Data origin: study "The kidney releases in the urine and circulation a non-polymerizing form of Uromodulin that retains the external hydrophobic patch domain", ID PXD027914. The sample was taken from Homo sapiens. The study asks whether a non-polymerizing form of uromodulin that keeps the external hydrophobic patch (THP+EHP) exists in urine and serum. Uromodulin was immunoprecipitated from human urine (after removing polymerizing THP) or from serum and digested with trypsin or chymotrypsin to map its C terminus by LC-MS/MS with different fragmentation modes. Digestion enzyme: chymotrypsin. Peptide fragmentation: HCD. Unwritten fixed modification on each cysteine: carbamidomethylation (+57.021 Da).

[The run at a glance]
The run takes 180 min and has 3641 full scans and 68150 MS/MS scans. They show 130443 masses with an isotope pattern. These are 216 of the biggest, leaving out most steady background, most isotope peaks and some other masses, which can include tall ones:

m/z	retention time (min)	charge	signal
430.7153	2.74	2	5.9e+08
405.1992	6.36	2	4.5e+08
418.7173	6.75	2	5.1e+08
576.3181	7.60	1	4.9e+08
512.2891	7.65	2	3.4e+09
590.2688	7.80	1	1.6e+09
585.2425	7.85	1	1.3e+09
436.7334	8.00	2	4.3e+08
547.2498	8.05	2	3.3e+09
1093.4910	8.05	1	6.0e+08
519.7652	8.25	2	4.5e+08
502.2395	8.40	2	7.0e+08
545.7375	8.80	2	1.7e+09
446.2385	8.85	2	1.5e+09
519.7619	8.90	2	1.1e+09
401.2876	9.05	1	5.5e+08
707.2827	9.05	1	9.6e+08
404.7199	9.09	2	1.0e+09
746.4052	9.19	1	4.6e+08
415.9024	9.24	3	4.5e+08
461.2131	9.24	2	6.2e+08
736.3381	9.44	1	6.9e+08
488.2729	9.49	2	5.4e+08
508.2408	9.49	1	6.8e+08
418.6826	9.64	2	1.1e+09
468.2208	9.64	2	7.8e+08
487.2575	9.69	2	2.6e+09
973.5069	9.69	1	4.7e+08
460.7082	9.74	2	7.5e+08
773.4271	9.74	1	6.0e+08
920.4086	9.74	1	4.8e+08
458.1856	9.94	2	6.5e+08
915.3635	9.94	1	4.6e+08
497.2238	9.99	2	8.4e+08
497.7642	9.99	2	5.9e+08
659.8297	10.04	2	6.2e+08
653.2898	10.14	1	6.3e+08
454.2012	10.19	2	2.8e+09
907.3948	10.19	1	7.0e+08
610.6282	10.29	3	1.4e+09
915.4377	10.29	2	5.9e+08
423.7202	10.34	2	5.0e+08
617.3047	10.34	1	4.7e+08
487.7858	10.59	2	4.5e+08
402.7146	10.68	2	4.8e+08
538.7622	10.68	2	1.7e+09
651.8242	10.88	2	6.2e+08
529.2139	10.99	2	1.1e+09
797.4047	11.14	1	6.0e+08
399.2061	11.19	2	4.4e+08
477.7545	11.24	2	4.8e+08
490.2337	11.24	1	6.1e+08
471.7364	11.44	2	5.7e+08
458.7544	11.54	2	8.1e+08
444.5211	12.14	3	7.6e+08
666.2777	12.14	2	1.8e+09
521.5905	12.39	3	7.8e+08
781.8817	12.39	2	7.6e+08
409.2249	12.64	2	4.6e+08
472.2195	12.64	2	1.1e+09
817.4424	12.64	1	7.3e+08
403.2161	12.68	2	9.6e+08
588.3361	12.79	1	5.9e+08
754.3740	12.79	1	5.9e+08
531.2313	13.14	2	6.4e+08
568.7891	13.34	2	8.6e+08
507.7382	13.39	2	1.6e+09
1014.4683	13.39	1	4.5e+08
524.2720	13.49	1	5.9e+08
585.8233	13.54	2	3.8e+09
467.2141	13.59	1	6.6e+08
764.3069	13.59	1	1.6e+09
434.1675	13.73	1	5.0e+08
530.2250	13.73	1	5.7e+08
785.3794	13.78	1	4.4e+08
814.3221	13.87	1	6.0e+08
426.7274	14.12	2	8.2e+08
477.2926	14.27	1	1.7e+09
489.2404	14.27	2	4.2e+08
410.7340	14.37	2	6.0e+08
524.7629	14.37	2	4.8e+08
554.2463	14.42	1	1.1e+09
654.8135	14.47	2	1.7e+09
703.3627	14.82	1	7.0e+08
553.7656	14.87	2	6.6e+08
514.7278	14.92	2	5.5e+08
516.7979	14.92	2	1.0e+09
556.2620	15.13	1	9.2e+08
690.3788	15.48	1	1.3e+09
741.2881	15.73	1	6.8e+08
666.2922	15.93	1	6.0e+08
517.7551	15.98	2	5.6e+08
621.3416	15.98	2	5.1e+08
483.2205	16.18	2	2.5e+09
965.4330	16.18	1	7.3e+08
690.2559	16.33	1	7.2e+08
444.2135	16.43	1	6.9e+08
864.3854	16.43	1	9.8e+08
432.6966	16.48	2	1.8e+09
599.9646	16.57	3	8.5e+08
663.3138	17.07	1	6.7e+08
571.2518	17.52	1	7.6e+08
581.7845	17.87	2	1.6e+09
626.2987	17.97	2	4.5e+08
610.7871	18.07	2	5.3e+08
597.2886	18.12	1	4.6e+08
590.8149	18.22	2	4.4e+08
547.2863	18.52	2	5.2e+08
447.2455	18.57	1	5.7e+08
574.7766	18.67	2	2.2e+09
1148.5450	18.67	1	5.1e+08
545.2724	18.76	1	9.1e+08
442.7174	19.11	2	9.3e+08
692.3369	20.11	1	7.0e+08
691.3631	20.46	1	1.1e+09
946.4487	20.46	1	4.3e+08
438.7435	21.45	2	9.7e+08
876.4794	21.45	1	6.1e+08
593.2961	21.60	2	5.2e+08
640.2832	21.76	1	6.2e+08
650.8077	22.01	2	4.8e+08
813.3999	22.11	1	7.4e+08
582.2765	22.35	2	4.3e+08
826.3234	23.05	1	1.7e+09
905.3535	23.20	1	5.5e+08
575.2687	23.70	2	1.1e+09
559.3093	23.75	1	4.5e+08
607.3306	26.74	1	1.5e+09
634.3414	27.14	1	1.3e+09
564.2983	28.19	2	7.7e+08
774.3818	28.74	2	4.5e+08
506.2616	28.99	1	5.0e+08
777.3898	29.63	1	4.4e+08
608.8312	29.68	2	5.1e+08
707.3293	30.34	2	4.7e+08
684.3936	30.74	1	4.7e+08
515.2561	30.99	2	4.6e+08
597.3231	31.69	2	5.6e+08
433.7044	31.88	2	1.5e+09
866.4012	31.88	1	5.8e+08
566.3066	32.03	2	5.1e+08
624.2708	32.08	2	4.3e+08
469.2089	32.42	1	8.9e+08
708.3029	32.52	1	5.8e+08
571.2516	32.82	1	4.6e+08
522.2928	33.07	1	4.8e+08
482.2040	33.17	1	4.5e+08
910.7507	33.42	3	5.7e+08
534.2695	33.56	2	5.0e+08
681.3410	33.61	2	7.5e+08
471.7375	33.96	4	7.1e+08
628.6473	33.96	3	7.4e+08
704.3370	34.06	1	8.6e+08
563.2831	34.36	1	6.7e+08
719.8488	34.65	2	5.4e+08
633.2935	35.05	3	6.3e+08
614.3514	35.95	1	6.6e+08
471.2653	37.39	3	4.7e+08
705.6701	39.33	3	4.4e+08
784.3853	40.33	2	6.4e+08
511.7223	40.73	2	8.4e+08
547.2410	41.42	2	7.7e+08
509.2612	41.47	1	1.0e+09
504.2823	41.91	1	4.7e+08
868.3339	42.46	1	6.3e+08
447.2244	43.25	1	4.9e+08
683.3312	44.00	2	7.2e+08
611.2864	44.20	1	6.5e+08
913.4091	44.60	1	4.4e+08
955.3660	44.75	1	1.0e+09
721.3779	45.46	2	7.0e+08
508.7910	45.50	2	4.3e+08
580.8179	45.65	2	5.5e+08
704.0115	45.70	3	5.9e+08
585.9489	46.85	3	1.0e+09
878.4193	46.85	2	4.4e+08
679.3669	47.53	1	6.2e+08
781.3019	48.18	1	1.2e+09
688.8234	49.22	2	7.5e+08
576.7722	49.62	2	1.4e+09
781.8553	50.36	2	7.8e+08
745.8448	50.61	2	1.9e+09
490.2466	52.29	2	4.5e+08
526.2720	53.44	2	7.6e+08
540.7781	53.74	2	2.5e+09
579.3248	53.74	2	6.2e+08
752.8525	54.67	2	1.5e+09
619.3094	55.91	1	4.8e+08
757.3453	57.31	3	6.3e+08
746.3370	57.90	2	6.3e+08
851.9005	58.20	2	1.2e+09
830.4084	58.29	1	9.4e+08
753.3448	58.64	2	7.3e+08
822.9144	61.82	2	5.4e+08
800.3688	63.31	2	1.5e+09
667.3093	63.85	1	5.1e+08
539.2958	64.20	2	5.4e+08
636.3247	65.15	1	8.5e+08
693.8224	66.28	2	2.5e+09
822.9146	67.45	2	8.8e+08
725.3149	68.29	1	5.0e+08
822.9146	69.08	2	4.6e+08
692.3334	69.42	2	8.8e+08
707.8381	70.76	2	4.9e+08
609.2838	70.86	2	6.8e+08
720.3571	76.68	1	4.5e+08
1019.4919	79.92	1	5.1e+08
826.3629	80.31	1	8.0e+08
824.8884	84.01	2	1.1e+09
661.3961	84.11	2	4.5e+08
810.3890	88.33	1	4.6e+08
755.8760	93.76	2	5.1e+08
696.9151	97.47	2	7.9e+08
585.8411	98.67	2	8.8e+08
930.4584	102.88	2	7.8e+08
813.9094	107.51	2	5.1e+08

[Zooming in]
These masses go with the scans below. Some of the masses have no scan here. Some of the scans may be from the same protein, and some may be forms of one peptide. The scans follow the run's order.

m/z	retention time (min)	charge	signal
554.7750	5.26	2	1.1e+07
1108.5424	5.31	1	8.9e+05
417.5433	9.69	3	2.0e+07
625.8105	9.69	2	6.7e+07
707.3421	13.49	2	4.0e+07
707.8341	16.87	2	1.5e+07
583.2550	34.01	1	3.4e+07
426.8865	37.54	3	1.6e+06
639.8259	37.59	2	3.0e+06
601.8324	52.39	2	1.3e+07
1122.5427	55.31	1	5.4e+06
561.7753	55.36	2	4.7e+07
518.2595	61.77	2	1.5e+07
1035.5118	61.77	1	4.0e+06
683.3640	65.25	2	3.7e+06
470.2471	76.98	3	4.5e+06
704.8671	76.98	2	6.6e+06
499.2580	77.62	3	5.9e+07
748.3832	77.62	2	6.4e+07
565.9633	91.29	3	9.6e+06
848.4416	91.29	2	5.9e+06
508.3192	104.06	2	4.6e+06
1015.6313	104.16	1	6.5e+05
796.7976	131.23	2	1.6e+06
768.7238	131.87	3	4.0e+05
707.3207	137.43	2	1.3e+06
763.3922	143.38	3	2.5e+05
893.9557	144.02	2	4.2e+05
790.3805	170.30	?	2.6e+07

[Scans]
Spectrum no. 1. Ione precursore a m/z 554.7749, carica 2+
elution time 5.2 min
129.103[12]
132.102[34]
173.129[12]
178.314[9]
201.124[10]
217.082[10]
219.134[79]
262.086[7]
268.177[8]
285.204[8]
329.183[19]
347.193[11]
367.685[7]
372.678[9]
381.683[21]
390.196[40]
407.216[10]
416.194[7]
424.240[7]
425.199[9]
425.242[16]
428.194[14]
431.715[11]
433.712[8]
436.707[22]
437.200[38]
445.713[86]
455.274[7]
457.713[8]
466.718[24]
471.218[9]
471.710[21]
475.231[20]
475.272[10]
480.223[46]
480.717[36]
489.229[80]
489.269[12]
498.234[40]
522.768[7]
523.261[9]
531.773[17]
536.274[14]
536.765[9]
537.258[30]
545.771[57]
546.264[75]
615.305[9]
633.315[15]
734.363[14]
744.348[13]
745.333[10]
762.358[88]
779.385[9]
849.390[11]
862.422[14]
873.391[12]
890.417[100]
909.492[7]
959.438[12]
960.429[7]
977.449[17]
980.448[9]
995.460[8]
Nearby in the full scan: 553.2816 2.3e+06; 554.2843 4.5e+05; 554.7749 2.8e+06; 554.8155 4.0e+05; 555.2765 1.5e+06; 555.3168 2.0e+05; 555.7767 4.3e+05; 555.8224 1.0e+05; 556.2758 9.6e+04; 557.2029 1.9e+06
Leading candidate: KRTCSEQSL [0.99]
Protein: Isoform 2 of Mannan-binding lectin serine protease 2 (MASP2, O00187-2)
Matched peaks: 890.417 b7, 762.358 b6, 445.713 b7++, 489.229 b8++, 219.134 y2, 546.264 p-NH3++, 545.771 p-H2O++, 480.223 b8-H2O++, 437.200 b7-NH3++, 480.717 b8-NH3++, 132.102 y1, 436.707 b7-H2O++, 381.683 b6++, 329.183 y3-H2O, 977.449 b8, 633.315 b5, 862.422 a7, 734.363 a6, 744.348 b6-H2O, 873.391 b7-NH3, 959.438 b8-H2O, 347.193 y3, 745.333 b6-NH3, 201.124 y2-H2O, 217.082 int(SE), 372.678 b6-H2O++, 615.305 b5-H2O, 980.448 y8, 285.204 b2, 268.177 b2-NH3, 262.086 int(TC), 960.429 b8-NH3

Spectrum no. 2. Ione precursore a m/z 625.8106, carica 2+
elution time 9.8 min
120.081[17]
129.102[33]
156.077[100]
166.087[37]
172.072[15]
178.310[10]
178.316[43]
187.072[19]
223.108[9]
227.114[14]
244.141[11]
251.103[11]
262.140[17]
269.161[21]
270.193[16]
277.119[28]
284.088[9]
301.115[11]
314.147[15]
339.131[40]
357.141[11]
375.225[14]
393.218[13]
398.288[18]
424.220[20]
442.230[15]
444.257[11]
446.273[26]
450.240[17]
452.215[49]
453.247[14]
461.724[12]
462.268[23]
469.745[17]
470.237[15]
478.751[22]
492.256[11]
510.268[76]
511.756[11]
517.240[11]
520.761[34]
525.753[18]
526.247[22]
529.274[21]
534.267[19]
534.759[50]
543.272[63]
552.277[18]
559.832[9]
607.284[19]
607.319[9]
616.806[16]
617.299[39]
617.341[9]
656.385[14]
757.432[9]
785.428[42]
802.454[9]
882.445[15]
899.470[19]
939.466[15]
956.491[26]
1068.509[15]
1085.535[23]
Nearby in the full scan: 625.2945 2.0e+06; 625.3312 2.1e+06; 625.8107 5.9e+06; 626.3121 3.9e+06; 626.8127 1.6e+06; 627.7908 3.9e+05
Leading candidate: RIKSGNENGEF [0.99]
Protein: EGF-containing fibulin-like extracellular matrix protein 1 (EFEMP1, Q12805)
Matched peaks: 543.272 b10++, 534.759 b10-NH3++, 785.428 b7, 617.299 p-NH3++, 166.087 y1, 277.119 y2-H2O, 956.491 b9, 1085.535 b10, 478.751 b9++, 534.267 b10-H2O++, 899.470 b8, 398.288 b3, 120.081 imm. F, 450.240 b8++, 469.745 b9-H2O++, 616.806 p-H2O++, 270.193 b2, 470.237 b9-NH3++, 939.466 b9-NH3, 1068.509 b10-NH3, 882.445 b8-NH3, 656.385 b6, 393.218 b7++, 301.115 int(GNE), 757.432 a7

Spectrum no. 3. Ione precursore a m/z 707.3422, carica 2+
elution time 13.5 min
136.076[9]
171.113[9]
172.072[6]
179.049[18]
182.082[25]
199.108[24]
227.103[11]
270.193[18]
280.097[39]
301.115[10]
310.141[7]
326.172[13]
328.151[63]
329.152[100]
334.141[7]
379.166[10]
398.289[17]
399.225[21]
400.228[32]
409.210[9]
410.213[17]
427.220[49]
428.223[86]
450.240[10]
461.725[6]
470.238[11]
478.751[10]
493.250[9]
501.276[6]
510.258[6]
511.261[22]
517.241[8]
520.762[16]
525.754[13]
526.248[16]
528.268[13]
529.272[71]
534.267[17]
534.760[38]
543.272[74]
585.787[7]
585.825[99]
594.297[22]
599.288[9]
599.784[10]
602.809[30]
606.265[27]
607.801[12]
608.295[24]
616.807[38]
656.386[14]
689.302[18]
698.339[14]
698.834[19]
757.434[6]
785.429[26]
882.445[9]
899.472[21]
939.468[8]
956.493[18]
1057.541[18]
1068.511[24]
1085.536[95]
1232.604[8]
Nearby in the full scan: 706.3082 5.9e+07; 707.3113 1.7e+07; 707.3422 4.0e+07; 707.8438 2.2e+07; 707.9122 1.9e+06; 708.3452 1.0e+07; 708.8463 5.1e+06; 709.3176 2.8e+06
Compared with scan 2, the neutral mass is about 163.06 Da heavier. Shared peaks include scan 2's b6, b7, b8, b8++, b9, b9++, b10 and b10++. Shifted by that mass: that scan's y1 to 329.152 (y2 here).
Leading candidate: RIKSGNENGEFY [0.99]
Protein: EGF-containing fibulin-like extracellular matrix protein 1 (EFEMP1, Q12805)
Matched peaks: 329.152 y2, 1085.536 b10, 543.272 b10++, 616.807 b11++, 534.760 b10-NH3++, 785.429 b7, 182.082 y1, 1068.511 b10-NH3, 608.295 b11-NH3++, 899.472 b8, 698.834 p-NH3++, 956.493 b9, 270.193 b2, 1057.541 a10, 398.289 b3, 534.267 b10-H2O++, 656.386 b6, 698.339 p-H2O++, 607.801 b11-H2O++, 470.238 b9-NH3++, 301.115 int(GNE), 478.751 b9++, 450.240 b8++, 882.445 b8-NH3, 136.076 imm. Y, 1232.604 b11, 939.468 b9-NH3, 334.141 int(GEF), 757.434 a7, 172.072 int(GN)

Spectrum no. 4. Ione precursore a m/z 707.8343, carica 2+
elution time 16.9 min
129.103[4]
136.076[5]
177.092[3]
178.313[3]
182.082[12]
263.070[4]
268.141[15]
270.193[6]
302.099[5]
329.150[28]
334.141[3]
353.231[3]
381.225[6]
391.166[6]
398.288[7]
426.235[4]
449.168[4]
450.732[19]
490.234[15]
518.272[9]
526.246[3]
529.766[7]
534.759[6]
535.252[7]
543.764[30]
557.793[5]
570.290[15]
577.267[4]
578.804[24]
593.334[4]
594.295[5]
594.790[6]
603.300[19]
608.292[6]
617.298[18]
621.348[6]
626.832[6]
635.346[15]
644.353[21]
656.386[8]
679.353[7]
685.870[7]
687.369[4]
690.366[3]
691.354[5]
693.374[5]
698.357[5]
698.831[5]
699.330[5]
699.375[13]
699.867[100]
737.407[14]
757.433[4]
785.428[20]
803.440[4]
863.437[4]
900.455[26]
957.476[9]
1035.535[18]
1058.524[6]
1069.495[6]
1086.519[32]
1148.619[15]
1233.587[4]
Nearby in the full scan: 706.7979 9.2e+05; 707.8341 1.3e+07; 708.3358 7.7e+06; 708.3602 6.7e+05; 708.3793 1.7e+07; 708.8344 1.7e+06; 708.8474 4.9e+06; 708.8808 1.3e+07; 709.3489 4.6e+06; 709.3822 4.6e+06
Against scan 3, the neutral mass is about 0.98 Da heavier. Shared peaks include that scan's b2, b3, b6, b7, y1 and y2. Shifted by that mass, divided by the ion's charge: scan 3's b8 to 900.455, b8++ to 450.732, b9 to 957.476, b10 to 1086.519, b10++ to 543.764.
Leading candidate: RIKSGNEN(deam)GEFY [0.99]
Protein: EGF-containing fibulin-like extracellular matrix protein 1 (EFEMP1, Q12805)
Matched peaks: 1086.519 b10, 543.764 b10++, 329.150 y2, 900.455 b8, 785.428 b7, 450.732 b8++, 617.298 b11++, 182.082 y1, 957.476 b9, 656.386 b6, 535.252 b10-NH3++, 398.288 b3, 534.759 b10-H2O++, 270.193 b2, 1058.524 a10, 608.292 b11-H2O++, 1069.495 b10-NH3, 302.099 int(EN(deam)G), 699.330 p-H2O++ M+1, 698.831 p-H2O++, 136.076 imm. Y, 449.168 int(N(deam)GEF), 1233.587 b11, 757.433 a7, 334.141 int(GEF)

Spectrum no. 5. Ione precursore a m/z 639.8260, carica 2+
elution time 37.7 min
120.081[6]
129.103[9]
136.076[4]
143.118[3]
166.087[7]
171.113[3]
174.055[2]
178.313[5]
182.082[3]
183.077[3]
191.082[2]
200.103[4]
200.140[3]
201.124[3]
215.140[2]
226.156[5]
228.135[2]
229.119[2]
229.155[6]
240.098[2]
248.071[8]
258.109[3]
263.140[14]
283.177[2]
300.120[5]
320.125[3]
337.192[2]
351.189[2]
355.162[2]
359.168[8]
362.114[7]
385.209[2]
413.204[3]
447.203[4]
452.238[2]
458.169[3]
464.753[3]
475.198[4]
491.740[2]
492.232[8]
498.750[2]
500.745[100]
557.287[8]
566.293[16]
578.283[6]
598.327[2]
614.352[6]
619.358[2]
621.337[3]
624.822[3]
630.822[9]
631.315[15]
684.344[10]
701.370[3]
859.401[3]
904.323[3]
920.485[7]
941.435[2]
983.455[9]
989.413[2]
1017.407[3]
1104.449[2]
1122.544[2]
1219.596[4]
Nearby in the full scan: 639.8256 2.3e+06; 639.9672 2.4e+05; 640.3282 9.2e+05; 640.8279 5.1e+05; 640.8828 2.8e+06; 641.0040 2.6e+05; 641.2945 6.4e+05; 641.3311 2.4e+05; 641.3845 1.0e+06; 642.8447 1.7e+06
Leading candidate: RSDRSVPSDIF [0.99]
Protein: EGF-containing fibulin-like extracellular matrix protein 1 (EFEMP1, Q12805)
Matched peaks: 500.745 b9++, 631.315 p-NH3++, 684.344 b6-NH3, 983.455 b9-NH3, 630.822 p-H2O++, 359.168 b3, 557.287 b10++, 492.232 b9-NH3++, 920.485 y8, 166.087 y1, 578.283 y5, 120.081 imm. F, 300.120 int(PSD), 201.124 int(DI-CO), 413.204 int(PSDI), 701.370 b6, 229.119 int(DI), 491.740 b9-H2O++, 351.189 b6++, 1122.544 y10, 452.238 y8-NH3++

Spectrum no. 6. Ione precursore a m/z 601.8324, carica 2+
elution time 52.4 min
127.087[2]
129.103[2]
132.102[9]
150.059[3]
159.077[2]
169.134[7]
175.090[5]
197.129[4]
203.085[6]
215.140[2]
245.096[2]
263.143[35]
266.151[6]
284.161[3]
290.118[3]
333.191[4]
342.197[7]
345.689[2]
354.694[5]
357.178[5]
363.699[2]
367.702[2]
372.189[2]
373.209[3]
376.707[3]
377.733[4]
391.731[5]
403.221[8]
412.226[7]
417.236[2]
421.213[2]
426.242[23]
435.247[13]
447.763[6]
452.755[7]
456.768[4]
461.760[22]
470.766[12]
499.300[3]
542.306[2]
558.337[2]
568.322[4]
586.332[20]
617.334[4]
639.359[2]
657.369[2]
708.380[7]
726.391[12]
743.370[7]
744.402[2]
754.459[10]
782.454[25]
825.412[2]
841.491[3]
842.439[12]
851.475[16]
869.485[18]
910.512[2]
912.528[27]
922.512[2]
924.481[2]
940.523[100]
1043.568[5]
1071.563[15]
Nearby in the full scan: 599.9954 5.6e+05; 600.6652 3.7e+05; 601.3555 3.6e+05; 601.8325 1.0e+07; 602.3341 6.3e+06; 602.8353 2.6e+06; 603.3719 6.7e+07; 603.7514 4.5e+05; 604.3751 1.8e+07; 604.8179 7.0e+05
Leading candidate: LRQTSPVSAML [0.99]
Protein: EGF-containing fibulin-like extracellular matrix protein 1 (EFEMP1, Q12805)
Matched peaks: 940.523 b9, 263.143 y2, 912.528 a9, 782.454 b7, 426.242 b8-H2O++, 461.760 b9-H2O++, 586.332 b5, 869.485 b8, 851.475 b8-H2O, 1071.563 b10, 435.247 b8++, 470.766 b9++, 754.459 a7, 132.102 y1, 342.197 b6++, 169.134 int(PV-CO), 266.151 int(SPV-H2O), 203.085 int(AM), 391.731 b7++, 1043.568 a10, 175.090 int(AM-CO), 333.191 b6-H2O++, 197.129 int(PV), 617.334 y6, 568.322 b5-H2O, 290.118 int(SAM), 499.300 b4, 284.161 int(SPV), 841.491 a8, 922.512 b9-H2O, 159.077 int(SA), 558.337 a5, 421.213 y4

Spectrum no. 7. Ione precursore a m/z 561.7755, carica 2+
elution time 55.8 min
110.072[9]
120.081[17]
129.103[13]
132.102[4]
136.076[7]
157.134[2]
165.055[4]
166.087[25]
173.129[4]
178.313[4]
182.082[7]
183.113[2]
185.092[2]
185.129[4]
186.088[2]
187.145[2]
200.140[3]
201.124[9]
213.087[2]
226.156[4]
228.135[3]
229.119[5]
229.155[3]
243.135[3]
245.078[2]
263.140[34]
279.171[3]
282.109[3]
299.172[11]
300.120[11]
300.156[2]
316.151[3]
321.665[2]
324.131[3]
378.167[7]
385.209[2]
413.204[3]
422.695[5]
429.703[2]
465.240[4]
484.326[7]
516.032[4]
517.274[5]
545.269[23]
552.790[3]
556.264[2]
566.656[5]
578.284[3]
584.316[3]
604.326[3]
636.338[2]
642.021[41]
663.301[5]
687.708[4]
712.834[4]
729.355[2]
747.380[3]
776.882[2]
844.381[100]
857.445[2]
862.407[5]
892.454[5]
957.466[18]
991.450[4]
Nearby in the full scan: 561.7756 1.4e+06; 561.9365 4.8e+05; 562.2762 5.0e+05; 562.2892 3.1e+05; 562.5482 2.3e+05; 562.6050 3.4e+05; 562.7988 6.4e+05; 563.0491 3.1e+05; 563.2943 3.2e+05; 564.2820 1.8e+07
Against scan 5, the neutral mass is about 156.10 Da lighter. Shared peaks include scan 5's y1 and y5. Shifted by that mass, divided by the ion's charge: scan 5's b6 to 545.269 (b5 here), b9++ to 422.695 (b8++ here).
Leading candidate: SDRSVPSDIF [0.99]
Protein: EGF-containing fibulin-like extracellular matrix protein 1 (EFEMP1, Q12805)
Matched peaks: 844.381 b8, 166.087 y1, 545.269 b5, 957.466 b9, 120.081 imm. F, 300.120 int(PSD), 201.124 int(DI-CO), 229.119 int(DI), 422.695 b8++, 517.274 a5, 578.284 y5, 282.109 int(PSD-H2O), 279.171 y2, 413.204 int(PSDI), 316.151 int(SDI), 729.355 b7, 185.092 int(PS), 321.665 b6++

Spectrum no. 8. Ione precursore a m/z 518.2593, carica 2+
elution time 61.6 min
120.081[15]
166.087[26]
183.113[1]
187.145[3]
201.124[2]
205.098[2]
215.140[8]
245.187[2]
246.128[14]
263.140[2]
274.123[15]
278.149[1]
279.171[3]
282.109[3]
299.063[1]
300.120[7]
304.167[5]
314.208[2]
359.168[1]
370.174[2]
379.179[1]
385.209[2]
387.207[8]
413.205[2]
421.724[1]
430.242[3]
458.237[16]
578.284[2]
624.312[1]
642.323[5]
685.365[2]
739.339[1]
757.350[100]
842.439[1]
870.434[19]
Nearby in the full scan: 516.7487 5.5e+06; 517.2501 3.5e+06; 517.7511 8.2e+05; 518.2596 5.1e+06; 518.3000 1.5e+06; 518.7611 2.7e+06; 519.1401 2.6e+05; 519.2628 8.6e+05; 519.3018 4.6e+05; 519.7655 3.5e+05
Relative to scan 7, this peptide measures about 87.03 Da lighter. Recurring here: scan 7's y1, y2 and y5. Moved by the same mass, divided by the ion's charge: scan 7's b5 to 458.237 (b4 here), b6++ to 278.149 (b5++ here), b7 to 642.323 (b6 here), b8 to 757.350 (b7 here), b8++ to 379.179 (b7++ here).
Leading candidate: DRSVPSDIF [0.99]
Protein: EGF-containing fibulin-like extracellular matrix protein 1 (EFEMP1, Q12805)
Matched peaks: 757.350 b7, 166.087 y1, 870.434 b8, 458.237 b4, 120.081 imm. F, 300.120 int(PSD), 642.323 b6, 430.242 a4, 282.109 int(PSD-H2O), 279.171 y2, 413.205 int(PSDI), 578.284 y5, 370.174 b7-H2O++, 624.312 b6-H2O, 359.168 b3, 379.179 b7++, 739.339 b7-H2O, 278.149 b5++, 842.439 a8

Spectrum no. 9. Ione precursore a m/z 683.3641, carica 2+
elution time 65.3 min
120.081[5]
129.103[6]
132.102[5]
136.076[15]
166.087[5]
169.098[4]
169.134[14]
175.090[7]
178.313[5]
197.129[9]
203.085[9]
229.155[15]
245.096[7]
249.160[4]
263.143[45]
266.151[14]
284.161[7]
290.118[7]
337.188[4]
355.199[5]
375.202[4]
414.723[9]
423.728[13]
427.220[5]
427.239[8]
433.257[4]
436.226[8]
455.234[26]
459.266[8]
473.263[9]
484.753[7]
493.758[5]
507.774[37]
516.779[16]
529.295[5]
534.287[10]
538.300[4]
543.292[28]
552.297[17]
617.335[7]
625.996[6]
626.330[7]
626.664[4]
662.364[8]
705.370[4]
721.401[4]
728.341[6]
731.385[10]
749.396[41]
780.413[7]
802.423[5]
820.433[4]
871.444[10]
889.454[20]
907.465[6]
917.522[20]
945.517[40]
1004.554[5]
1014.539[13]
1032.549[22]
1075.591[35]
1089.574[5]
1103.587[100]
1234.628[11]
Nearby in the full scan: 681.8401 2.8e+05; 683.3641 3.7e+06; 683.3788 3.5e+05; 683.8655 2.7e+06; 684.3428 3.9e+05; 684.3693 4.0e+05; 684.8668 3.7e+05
Against scan 6, this peptide measures about 163.06 Da heavier. The peaks in common include that scan's y1, y2 and y6. Moved by the same mass, divided by the ion's charge: that scan's b4 to 662.364 (b5 here), b5 to 749.396 (b6 here), b6++ to 423.728 (b7++ here), b7 to 945.517 (b8 here), b7++ to 473.263 (b8++ here).
Leading candidate: YLRQTSPVSAML [0.99]
Protein: EGF-containing fibulin-like extracellular matrix protein 1 (EFEMP1, Q12805)
Matched peaks: 1103.587 b10, 263.143 y2, 749.396 b6, 945.517 b8, 507.774 b9-H2O++, 1075.591 a10, 543.292 b10-H2O++, 1032.549 b9, 917.522 a8, 552.297 b10++, 516.779 b9++, 136.076 imm. Y, 169.134 int(PV-CO), 266.151 int(SPV-H2O), 423.728 b7++, 1014.539 b9-H2O, 1234.628 b11, 731.385 b6-H2O, 197.129 int(PV), 414.723 b7-H2O++, 203.085 int(AM), 473.263 b8++, 662.364 b5, 284.161 int(SPV), 617.335 y6, 175.090 int(AM-CO), 290.118 int(SAM), 355.199 int(PVSA), 132.102 y1, 1089.574 y10, 1004.554 a9, 249.160 a2, 433.257 b3, 721.401 a6, 375.202 b6++

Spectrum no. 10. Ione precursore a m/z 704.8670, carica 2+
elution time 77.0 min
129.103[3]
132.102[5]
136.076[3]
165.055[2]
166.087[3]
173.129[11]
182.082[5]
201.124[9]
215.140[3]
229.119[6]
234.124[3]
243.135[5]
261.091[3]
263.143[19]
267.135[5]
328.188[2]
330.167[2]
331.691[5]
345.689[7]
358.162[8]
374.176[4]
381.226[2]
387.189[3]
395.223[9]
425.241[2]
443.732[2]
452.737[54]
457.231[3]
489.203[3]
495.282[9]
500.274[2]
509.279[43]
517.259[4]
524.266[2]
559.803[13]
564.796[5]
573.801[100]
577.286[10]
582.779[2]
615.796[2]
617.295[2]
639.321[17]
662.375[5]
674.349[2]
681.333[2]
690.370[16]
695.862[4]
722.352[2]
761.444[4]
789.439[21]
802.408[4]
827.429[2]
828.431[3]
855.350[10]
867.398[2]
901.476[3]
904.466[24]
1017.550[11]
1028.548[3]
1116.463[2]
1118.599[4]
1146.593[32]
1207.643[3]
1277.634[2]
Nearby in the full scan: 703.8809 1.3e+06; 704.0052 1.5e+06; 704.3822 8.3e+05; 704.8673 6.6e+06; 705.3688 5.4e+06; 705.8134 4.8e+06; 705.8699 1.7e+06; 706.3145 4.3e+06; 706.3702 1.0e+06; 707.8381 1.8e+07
Leading candidate: GPREHIVDLEML [0.99]
Protein: EGF-containing fibulin-like extracellular matrix protein 1 (EFEMP1, Q12805)
Matched peaks: 573.801 b10++, 452.737 b8++, 509.279 b9++, 1146.593 b10, 904.466 b8, 789.439 b7, 263.143 y2, 639.321 b11++, 690.370 b6, 1017.550 b9, 577.286 b5, 201.124 int(DL-CO), 395.223 b7++, 358.162 int(DLE), 345.689 b6++, 229.119 int(DL), 243.135 int(LE), 662.375 a6, 132.102 y1, 564.796 b10-H2O++, 374.176 y3-H2O, 1118.599 a10, 761.444 a7, 695.862 p-H2O++, 261.091 int(EM), 457.231 int(VDLE), 489.203 int(DLEM), 215.140 int(LE-CO), 328.188 int(IVD), 1277.634 b11, 443.732 b8-H2O++, 500.274 b9-H2O++

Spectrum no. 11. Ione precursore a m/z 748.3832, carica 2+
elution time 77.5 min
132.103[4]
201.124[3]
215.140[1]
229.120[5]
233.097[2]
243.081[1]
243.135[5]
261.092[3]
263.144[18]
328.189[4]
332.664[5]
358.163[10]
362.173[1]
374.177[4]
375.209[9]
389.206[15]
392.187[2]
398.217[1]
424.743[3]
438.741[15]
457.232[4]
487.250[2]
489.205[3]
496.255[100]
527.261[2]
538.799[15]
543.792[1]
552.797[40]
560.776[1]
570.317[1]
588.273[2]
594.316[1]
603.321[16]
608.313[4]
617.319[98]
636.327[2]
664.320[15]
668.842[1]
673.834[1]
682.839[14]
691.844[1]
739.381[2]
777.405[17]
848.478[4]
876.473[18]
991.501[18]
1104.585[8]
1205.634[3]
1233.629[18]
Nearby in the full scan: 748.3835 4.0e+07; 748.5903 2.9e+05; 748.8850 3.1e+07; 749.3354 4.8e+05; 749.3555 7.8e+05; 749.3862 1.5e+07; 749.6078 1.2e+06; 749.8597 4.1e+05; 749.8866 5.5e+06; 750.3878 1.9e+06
Relative to scan 10, the neutral mass is about 87.03 Da heavier. The peaks in common include scan 10's y1 and y2. Moved by the same mass, divided by the ion's charge: scan 10's b5 to 664.320 (b6 here), b6 to 777.405 (b7 here), b6++ to 389.206 (b7++ here), b7 to 876.473 (b8 here), b7++ to 438.741 (b8++ here).
Leading candidate: SGPREHIVDLEML [0.99]
Protein: EGF-containing fibulin-like extracellular matrix protein 1 (EFEMP1, Q12805)
Matched peaks: 496.255 b9++, 617.319 b11++, 552.797 b10++, 263.144 y2, 876.473 b8, 1233.629 b11, 991.501 b9, 777.405 b7, 438.741 b8++, 389.206 b7++, 664.320 b6, 682.839 b12++, 358.163 int(DLE), 1104.585 b10, 229.120 int(DL), 243.135 int(LE), 332.664 b6++, 132.103 y1, 374.177 y3-H2O, 608.313 b11-H2O++, 457.232 int(VDLE), 848.478 a8, 328.189 int(IVD), 201.124 int(DL-CO), 489.205 int(DLEM), 261.092 int(EM), 1205.634 a11, 527.261 b5, 739.381 p-H2O++, 233.097 int(EM-CO), 392.187 y3, 487.250 b9-H2O++, 636.327 a6, 215.140 int(LE-CO), 543.792 b10-H2O++, 673.834 b12-H2O++, 243.081 int(EM-H2O), 398.217 b4

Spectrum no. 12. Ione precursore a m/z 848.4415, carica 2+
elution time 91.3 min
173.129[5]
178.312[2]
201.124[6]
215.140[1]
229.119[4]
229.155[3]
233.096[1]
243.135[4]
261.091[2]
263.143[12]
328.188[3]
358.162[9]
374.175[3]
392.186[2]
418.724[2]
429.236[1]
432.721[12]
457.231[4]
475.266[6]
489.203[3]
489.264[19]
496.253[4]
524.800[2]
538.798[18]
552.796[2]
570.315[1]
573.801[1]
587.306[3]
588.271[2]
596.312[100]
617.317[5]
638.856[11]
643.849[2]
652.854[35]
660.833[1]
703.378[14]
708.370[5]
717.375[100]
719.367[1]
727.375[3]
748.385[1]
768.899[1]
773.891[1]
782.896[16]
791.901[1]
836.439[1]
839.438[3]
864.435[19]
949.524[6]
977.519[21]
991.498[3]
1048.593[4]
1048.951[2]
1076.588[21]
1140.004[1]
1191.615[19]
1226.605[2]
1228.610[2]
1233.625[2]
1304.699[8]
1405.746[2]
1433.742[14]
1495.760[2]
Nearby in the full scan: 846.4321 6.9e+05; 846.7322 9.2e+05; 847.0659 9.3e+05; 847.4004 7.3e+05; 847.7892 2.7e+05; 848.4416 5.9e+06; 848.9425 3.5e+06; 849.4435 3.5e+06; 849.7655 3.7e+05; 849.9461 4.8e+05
Compared with scan 11, this peptide measures about 200.12 Da heavier. The peaks in common include that scan's y2 and y3. Moved by the same mass, divided by the ion's charge: that scan's b5 to 727.375 (b7 here), b6 to 864.435 (b8 here), b6++ to 432.721 (b8++ here), b7 to 977.519 (b9 here), b7++ to 489.264 (b9++ here).
Leading candidate: SLSGPREHIVDLEML [0.98]
Protein: EGF-containing fibulin-like extracellular matrix protein 1 (EFEMP1, Q12805)
Matched peaks: 596.312 b11++, 717.375 b13++, 652.854 b12++, 1076.588 b10, 977.519 b9, 1191.615 b11, 489.264 b9++, 864.435 b8, 538.798 b10++, 782.896 b14++, 1433.742 b13, 432.721 b8++, 263.143 y2, 358.162 int(DLE), 1304.699 b12, 949.524 a9, 201.124 b2, 708.370 b13-H2O++, 173.129 a2, 1048.593 a10, 457.231 int(VDLE), 243.135 int(LE), 229.119 int(DL), 839.438 p-H2O++, 374.175 y3-H2O, 587.306 b11-H2O++, 328.188 int(IVD), 489.203 int(DLEM), 727.375 b7, 261.091 int(EM), 392.186 y3, 1405.746 a13, 1495.760 y13, 643.849 b12-H2O++, 233.096 int(EM-CO), 748.385 y13++, 215.140 int(LE-CO), 836.439 a8, 773.891 b14-H2O++, 719.367 y6

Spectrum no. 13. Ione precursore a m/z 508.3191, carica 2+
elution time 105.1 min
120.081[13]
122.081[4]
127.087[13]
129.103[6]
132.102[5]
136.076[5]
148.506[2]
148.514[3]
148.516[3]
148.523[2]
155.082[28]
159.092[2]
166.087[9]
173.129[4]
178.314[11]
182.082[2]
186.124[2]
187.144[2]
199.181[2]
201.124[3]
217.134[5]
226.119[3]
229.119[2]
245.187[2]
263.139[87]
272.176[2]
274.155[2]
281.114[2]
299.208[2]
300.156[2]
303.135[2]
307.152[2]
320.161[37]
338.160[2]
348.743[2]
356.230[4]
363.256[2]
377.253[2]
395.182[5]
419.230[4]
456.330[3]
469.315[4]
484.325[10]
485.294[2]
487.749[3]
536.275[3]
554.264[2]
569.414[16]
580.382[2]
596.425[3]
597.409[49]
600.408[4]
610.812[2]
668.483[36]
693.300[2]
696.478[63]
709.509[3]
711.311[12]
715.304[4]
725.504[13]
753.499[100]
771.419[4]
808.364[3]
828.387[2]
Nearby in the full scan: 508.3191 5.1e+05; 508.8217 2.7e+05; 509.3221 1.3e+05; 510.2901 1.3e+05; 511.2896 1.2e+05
Leading candidate: RLTIIVGPF [0.99]
Protein: EGF-containing fibulin-like extracellular matrix protein 1 (EFEMP1, Q12805)
Matched peaks: 753.499 b7, 263.139 y2, 696.478 b6, 597.409 b5, 320.161 y3, 668.483 a6, 155.082 int(GP), 569.414 a5, 120.081 imm. F, 127.087 int(GP-CO), 725.504 a7, 484.325 b4, 166.087 y1, 419.230 y4, 456.330 a4, 580.382 b5-NH3, 377.253 b7++, 299.208 b5++, 348.743 b6++

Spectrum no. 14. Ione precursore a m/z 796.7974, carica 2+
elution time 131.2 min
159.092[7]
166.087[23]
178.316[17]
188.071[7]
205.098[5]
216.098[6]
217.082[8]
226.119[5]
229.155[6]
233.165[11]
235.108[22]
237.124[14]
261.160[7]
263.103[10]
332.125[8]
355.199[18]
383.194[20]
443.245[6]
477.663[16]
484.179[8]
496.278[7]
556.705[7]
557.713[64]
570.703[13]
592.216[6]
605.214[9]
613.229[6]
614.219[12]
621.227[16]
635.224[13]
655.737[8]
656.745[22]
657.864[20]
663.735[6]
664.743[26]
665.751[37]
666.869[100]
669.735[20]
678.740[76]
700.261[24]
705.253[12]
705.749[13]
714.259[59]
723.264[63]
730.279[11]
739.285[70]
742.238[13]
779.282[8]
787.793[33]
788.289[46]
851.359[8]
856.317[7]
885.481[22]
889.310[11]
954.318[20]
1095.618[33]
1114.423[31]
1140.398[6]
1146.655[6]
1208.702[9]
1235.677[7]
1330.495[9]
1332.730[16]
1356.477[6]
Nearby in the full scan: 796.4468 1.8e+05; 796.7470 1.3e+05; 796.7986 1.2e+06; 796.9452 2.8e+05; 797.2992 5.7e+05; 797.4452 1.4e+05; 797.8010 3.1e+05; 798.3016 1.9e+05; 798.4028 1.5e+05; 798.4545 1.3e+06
Leading candidate: not identified

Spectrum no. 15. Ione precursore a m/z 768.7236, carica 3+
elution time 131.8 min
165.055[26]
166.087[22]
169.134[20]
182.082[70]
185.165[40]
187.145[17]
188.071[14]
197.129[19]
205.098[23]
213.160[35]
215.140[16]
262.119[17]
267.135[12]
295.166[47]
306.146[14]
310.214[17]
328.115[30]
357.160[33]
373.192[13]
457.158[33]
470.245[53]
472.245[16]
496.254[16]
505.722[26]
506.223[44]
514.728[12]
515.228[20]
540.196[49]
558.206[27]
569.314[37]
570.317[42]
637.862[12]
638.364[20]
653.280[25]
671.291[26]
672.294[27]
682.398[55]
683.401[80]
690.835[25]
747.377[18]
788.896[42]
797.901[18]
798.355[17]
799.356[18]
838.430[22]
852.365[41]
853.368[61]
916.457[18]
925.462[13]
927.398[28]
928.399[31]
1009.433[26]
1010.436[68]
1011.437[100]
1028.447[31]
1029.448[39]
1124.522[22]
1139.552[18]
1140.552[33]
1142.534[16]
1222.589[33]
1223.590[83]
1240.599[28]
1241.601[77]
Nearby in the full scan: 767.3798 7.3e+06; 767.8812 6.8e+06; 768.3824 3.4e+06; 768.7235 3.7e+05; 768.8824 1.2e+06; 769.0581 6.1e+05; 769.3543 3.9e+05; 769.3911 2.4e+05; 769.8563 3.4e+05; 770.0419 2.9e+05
Leading candidate: SGPREHIVDLEM(ox)LTVSSIGTF [0.90]
Protein: EGF-containing fibulin-like extracellular matrix protein 1 (EFEMP1, Q12805)
Matched peaks: 788.896 b14-H2O++, 690.835 b12++, 838.430 b15-H2O++, 166.087 y1, 747.377 b13++, 797.901 b14++, 496.254 b9++, 306.146 y3-H2O, 925.462 b17-H2O++, 267.135 y2

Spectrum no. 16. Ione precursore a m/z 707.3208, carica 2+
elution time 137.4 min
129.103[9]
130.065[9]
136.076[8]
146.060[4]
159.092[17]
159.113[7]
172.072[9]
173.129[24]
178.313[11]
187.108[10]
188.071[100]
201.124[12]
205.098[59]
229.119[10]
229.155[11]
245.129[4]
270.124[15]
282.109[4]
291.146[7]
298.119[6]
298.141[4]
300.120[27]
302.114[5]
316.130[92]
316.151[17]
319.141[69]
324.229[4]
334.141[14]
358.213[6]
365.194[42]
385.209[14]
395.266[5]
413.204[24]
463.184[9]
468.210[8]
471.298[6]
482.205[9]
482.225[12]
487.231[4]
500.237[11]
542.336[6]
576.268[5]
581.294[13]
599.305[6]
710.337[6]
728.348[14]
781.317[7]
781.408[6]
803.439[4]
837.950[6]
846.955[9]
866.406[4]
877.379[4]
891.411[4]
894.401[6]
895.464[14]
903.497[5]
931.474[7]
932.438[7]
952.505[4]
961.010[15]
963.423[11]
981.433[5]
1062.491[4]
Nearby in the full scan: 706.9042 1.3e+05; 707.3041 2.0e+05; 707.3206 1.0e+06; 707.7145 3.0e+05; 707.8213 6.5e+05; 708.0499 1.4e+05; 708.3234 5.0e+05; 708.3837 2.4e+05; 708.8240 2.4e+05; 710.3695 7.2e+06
Leading candidate: NGFYPSDISVEW [0.99]
Matched peaks: 316.130 y2-H2O, 319.141 b3, 205.098 y1, 300.120 int(PSD), 413.204 int(PSDI), 159.092 imm. W, 316.151 int(SDI), 334.141 y2, 500.237 int(PSDIS), 963.423 b9-H2O, 482.205 b4, 172.072 b2, 463.184 int(YPSD), 136.076 imm. Y, 291.146 a3, 781.317 b7, 932.438 y8, 894.401 b8, 599.305 int(PSDISV), 302.114 b3-NH3, 981.433 b9, 877.379 b8-NH3, 1062.491 b10-H2O, 282.109 int(PSD-H2O), 866.406 a8, 298.141 int(SDI-H2O)

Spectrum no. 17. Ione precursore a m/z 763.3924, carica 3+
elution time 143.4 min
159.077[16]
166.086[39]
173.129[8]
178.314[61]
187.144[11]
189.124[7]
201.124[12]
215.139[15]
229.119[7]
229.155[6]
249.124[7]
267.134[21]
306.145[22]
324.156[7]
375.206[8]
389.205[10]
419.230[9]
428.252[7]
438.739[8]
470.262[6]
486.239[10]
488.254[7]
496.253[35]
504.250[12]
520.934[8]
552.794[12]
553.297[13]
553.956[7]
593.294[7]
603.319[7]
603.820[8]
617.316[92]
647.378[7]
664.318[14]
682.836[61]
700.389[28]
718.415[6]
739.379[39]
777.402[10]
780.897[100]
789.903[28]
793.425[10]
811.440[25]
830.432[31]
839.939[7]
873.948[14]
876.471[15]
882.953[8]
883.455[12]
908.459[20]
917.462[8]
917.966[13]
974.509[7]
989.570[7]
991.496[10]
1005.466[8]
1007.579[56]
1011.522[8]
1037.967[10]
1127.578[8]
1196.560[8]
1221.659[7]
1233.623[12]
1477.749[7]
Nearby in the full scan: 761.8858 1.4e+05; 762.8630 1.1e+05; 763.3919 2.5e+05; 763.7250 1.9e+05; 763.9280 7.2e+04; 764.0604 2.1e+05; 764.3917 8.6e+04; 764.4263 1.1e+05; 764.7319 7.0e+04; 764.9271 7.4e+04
Relative to scan 15, this peptide measures about 15.99 Da lighter. The peaks in common include that scan's b9++, y1 and y2. Moved by the same mass, divided by the ion's charge: scan 15's b12++ to 682.836, b13++ to 739.379, b14++ to 789.903.
Leading candidate: SGPREHIVDLEMLTVSSIGTF [0.99]
Protein: EGF-containing fibulin-like extracellular matrix protein 1 (EFEMP1, Q12805)
Matched peaks: 780.897 b14-H2O++, 617.316 b11++, 682.836 b12++, 166.086 y1, 739.379 b13++, 496.253 b9++, 830.432 b15-H2O++, 789.903 b14++, 306.145 y3-H2O, 267.134 y2, 159.077 int(GT), 215.139 int(LT), 876.471 b8, 664.318 b6, 873.948 b16-H2O++, 917.966 b17-H2O++ M+1, 553.297 b10++ M+1, 1233.623 b11, 201.124 int(TV), 552.794 b10++, 883.455 b16++ M+1, 187.144 int(LT-CO), 991.496 b9, 389.205 b7++, 777.402 b7, 419.230 y4-H2O, 917.462 b17-H2O++, 438.739 b8++, 882.953 b16++, 1011.522 b19++, 173.129 int(TV-CO), 593.294 y6-H2O, 324.156 y3, 249.124 y2-H2O, 1477.749 b13, 229.119 int(DL)

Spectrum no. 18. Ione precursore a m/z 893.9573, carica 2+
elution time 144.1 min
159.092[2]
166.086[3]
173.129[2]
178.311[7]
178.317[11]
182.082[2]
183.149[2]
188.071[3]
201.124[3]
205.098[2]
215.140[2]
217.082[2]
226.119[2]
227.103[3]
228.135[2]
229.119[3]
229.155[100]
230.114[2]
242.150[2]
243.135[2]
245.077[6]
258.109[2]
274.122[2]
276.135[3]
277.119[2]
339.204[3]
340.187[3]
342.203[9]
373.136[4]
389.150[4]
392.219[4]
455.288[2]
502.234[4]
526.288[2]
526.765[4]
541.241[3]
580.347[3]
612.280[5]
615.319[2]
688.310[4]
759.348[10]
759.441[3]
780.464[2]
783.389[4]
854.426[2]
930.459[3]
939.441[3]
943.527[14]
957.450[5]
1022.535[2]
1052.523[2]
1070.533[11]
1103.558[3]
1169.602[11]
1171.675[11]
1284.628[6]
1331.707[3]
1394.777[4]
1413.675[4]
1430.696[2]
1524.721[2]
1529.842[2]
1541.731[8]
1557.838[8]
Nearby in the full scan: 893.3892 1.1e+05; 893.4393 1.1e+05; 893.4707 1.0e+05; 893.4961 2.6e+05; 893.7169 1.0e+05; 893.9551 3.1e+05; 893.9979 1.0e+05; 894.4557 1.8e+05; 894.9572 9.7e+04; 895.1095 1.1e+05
Leading candidate: none found

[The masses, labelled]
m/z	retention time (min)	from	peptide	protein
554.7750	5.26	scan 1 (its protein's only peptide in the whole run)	KRTCSEQSL	MASP2 (rests on one peptide)
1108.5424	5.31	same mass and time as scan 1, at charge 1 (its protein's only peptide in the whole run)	KRTCSEQSL	MASP2 (rests on one peptide)
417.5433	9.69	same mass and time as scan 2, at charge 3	RIKSGNENGEF	EFEMP1
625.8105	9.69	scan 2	RIKSGNENGEF	EFEMP1
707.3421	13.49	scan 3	RIKSGNENGEFY	EFEMP1
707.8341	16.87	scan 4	RIKSGNEN(deam)GEFY	EFEMP1
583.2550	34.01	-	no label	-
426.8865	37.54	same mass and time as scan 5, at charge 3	RSDRSVPSDIF	EFEMP1
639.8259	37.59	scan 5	RSDRSVPSDIF	EFEMP1
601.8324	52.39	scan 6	LRQTSPVSAML	EFEMP1
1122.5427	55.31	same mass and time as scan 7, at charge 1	SDRSVPSDIF	EFEMP1
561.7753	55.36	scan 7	SDRSVPSDIF	EFEMP1
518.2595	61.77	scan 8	DRSVPSDIF	EFEMP1
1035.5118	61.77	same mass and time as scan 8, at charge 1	DRSVPSDIF	EFEMP1
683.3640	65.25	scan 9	YLRQTSPVSAML	EFEMP1
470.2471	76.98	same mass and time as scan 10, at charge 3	GPREHIVDLEML	EFEMP1
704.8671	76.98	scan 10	GPREHIVDLEML	EFEMP1
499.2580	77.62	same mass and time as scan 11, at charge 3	SGPREHIVDLEML	EFEMP1
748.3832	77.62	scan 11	SGPREHIVDLEML	EFEMP1
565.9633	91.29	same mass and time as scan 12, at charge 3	SLSGPREHIVDLEML	EFEMP1
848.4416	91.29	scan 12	SLSGPREHIVDLEML	EFEMP1
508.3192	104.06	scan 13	RLTIIVGPF	EFEMP1
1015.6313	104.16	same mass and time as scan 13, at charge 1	RLTIIVGPF	EFEMP1
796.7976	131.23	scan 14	no label	-
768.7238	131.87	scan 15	SGPREHIVDLEM(ox)LTVSSIGTF	EFEMP1
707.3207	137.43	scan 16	NGFYPSDISVEW	-
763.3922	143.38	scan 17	SGPREHIVDLEMLTVSSIGTF	EFEMP1
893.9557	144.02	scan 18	no label	-
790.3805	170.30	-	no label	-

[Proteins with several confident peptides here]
- Scans 2, 3, 4, 5, 6, 7, 8, 9, 10, 11, 12, 13, 15 and 17: 12 peptides of EGF-containing fibulin-like extracellular matrix protein 1 (EFEMP1, Q12805). These scans cover residues 401-411, 427-449, 454-476 and 483-491 of its 493 residues.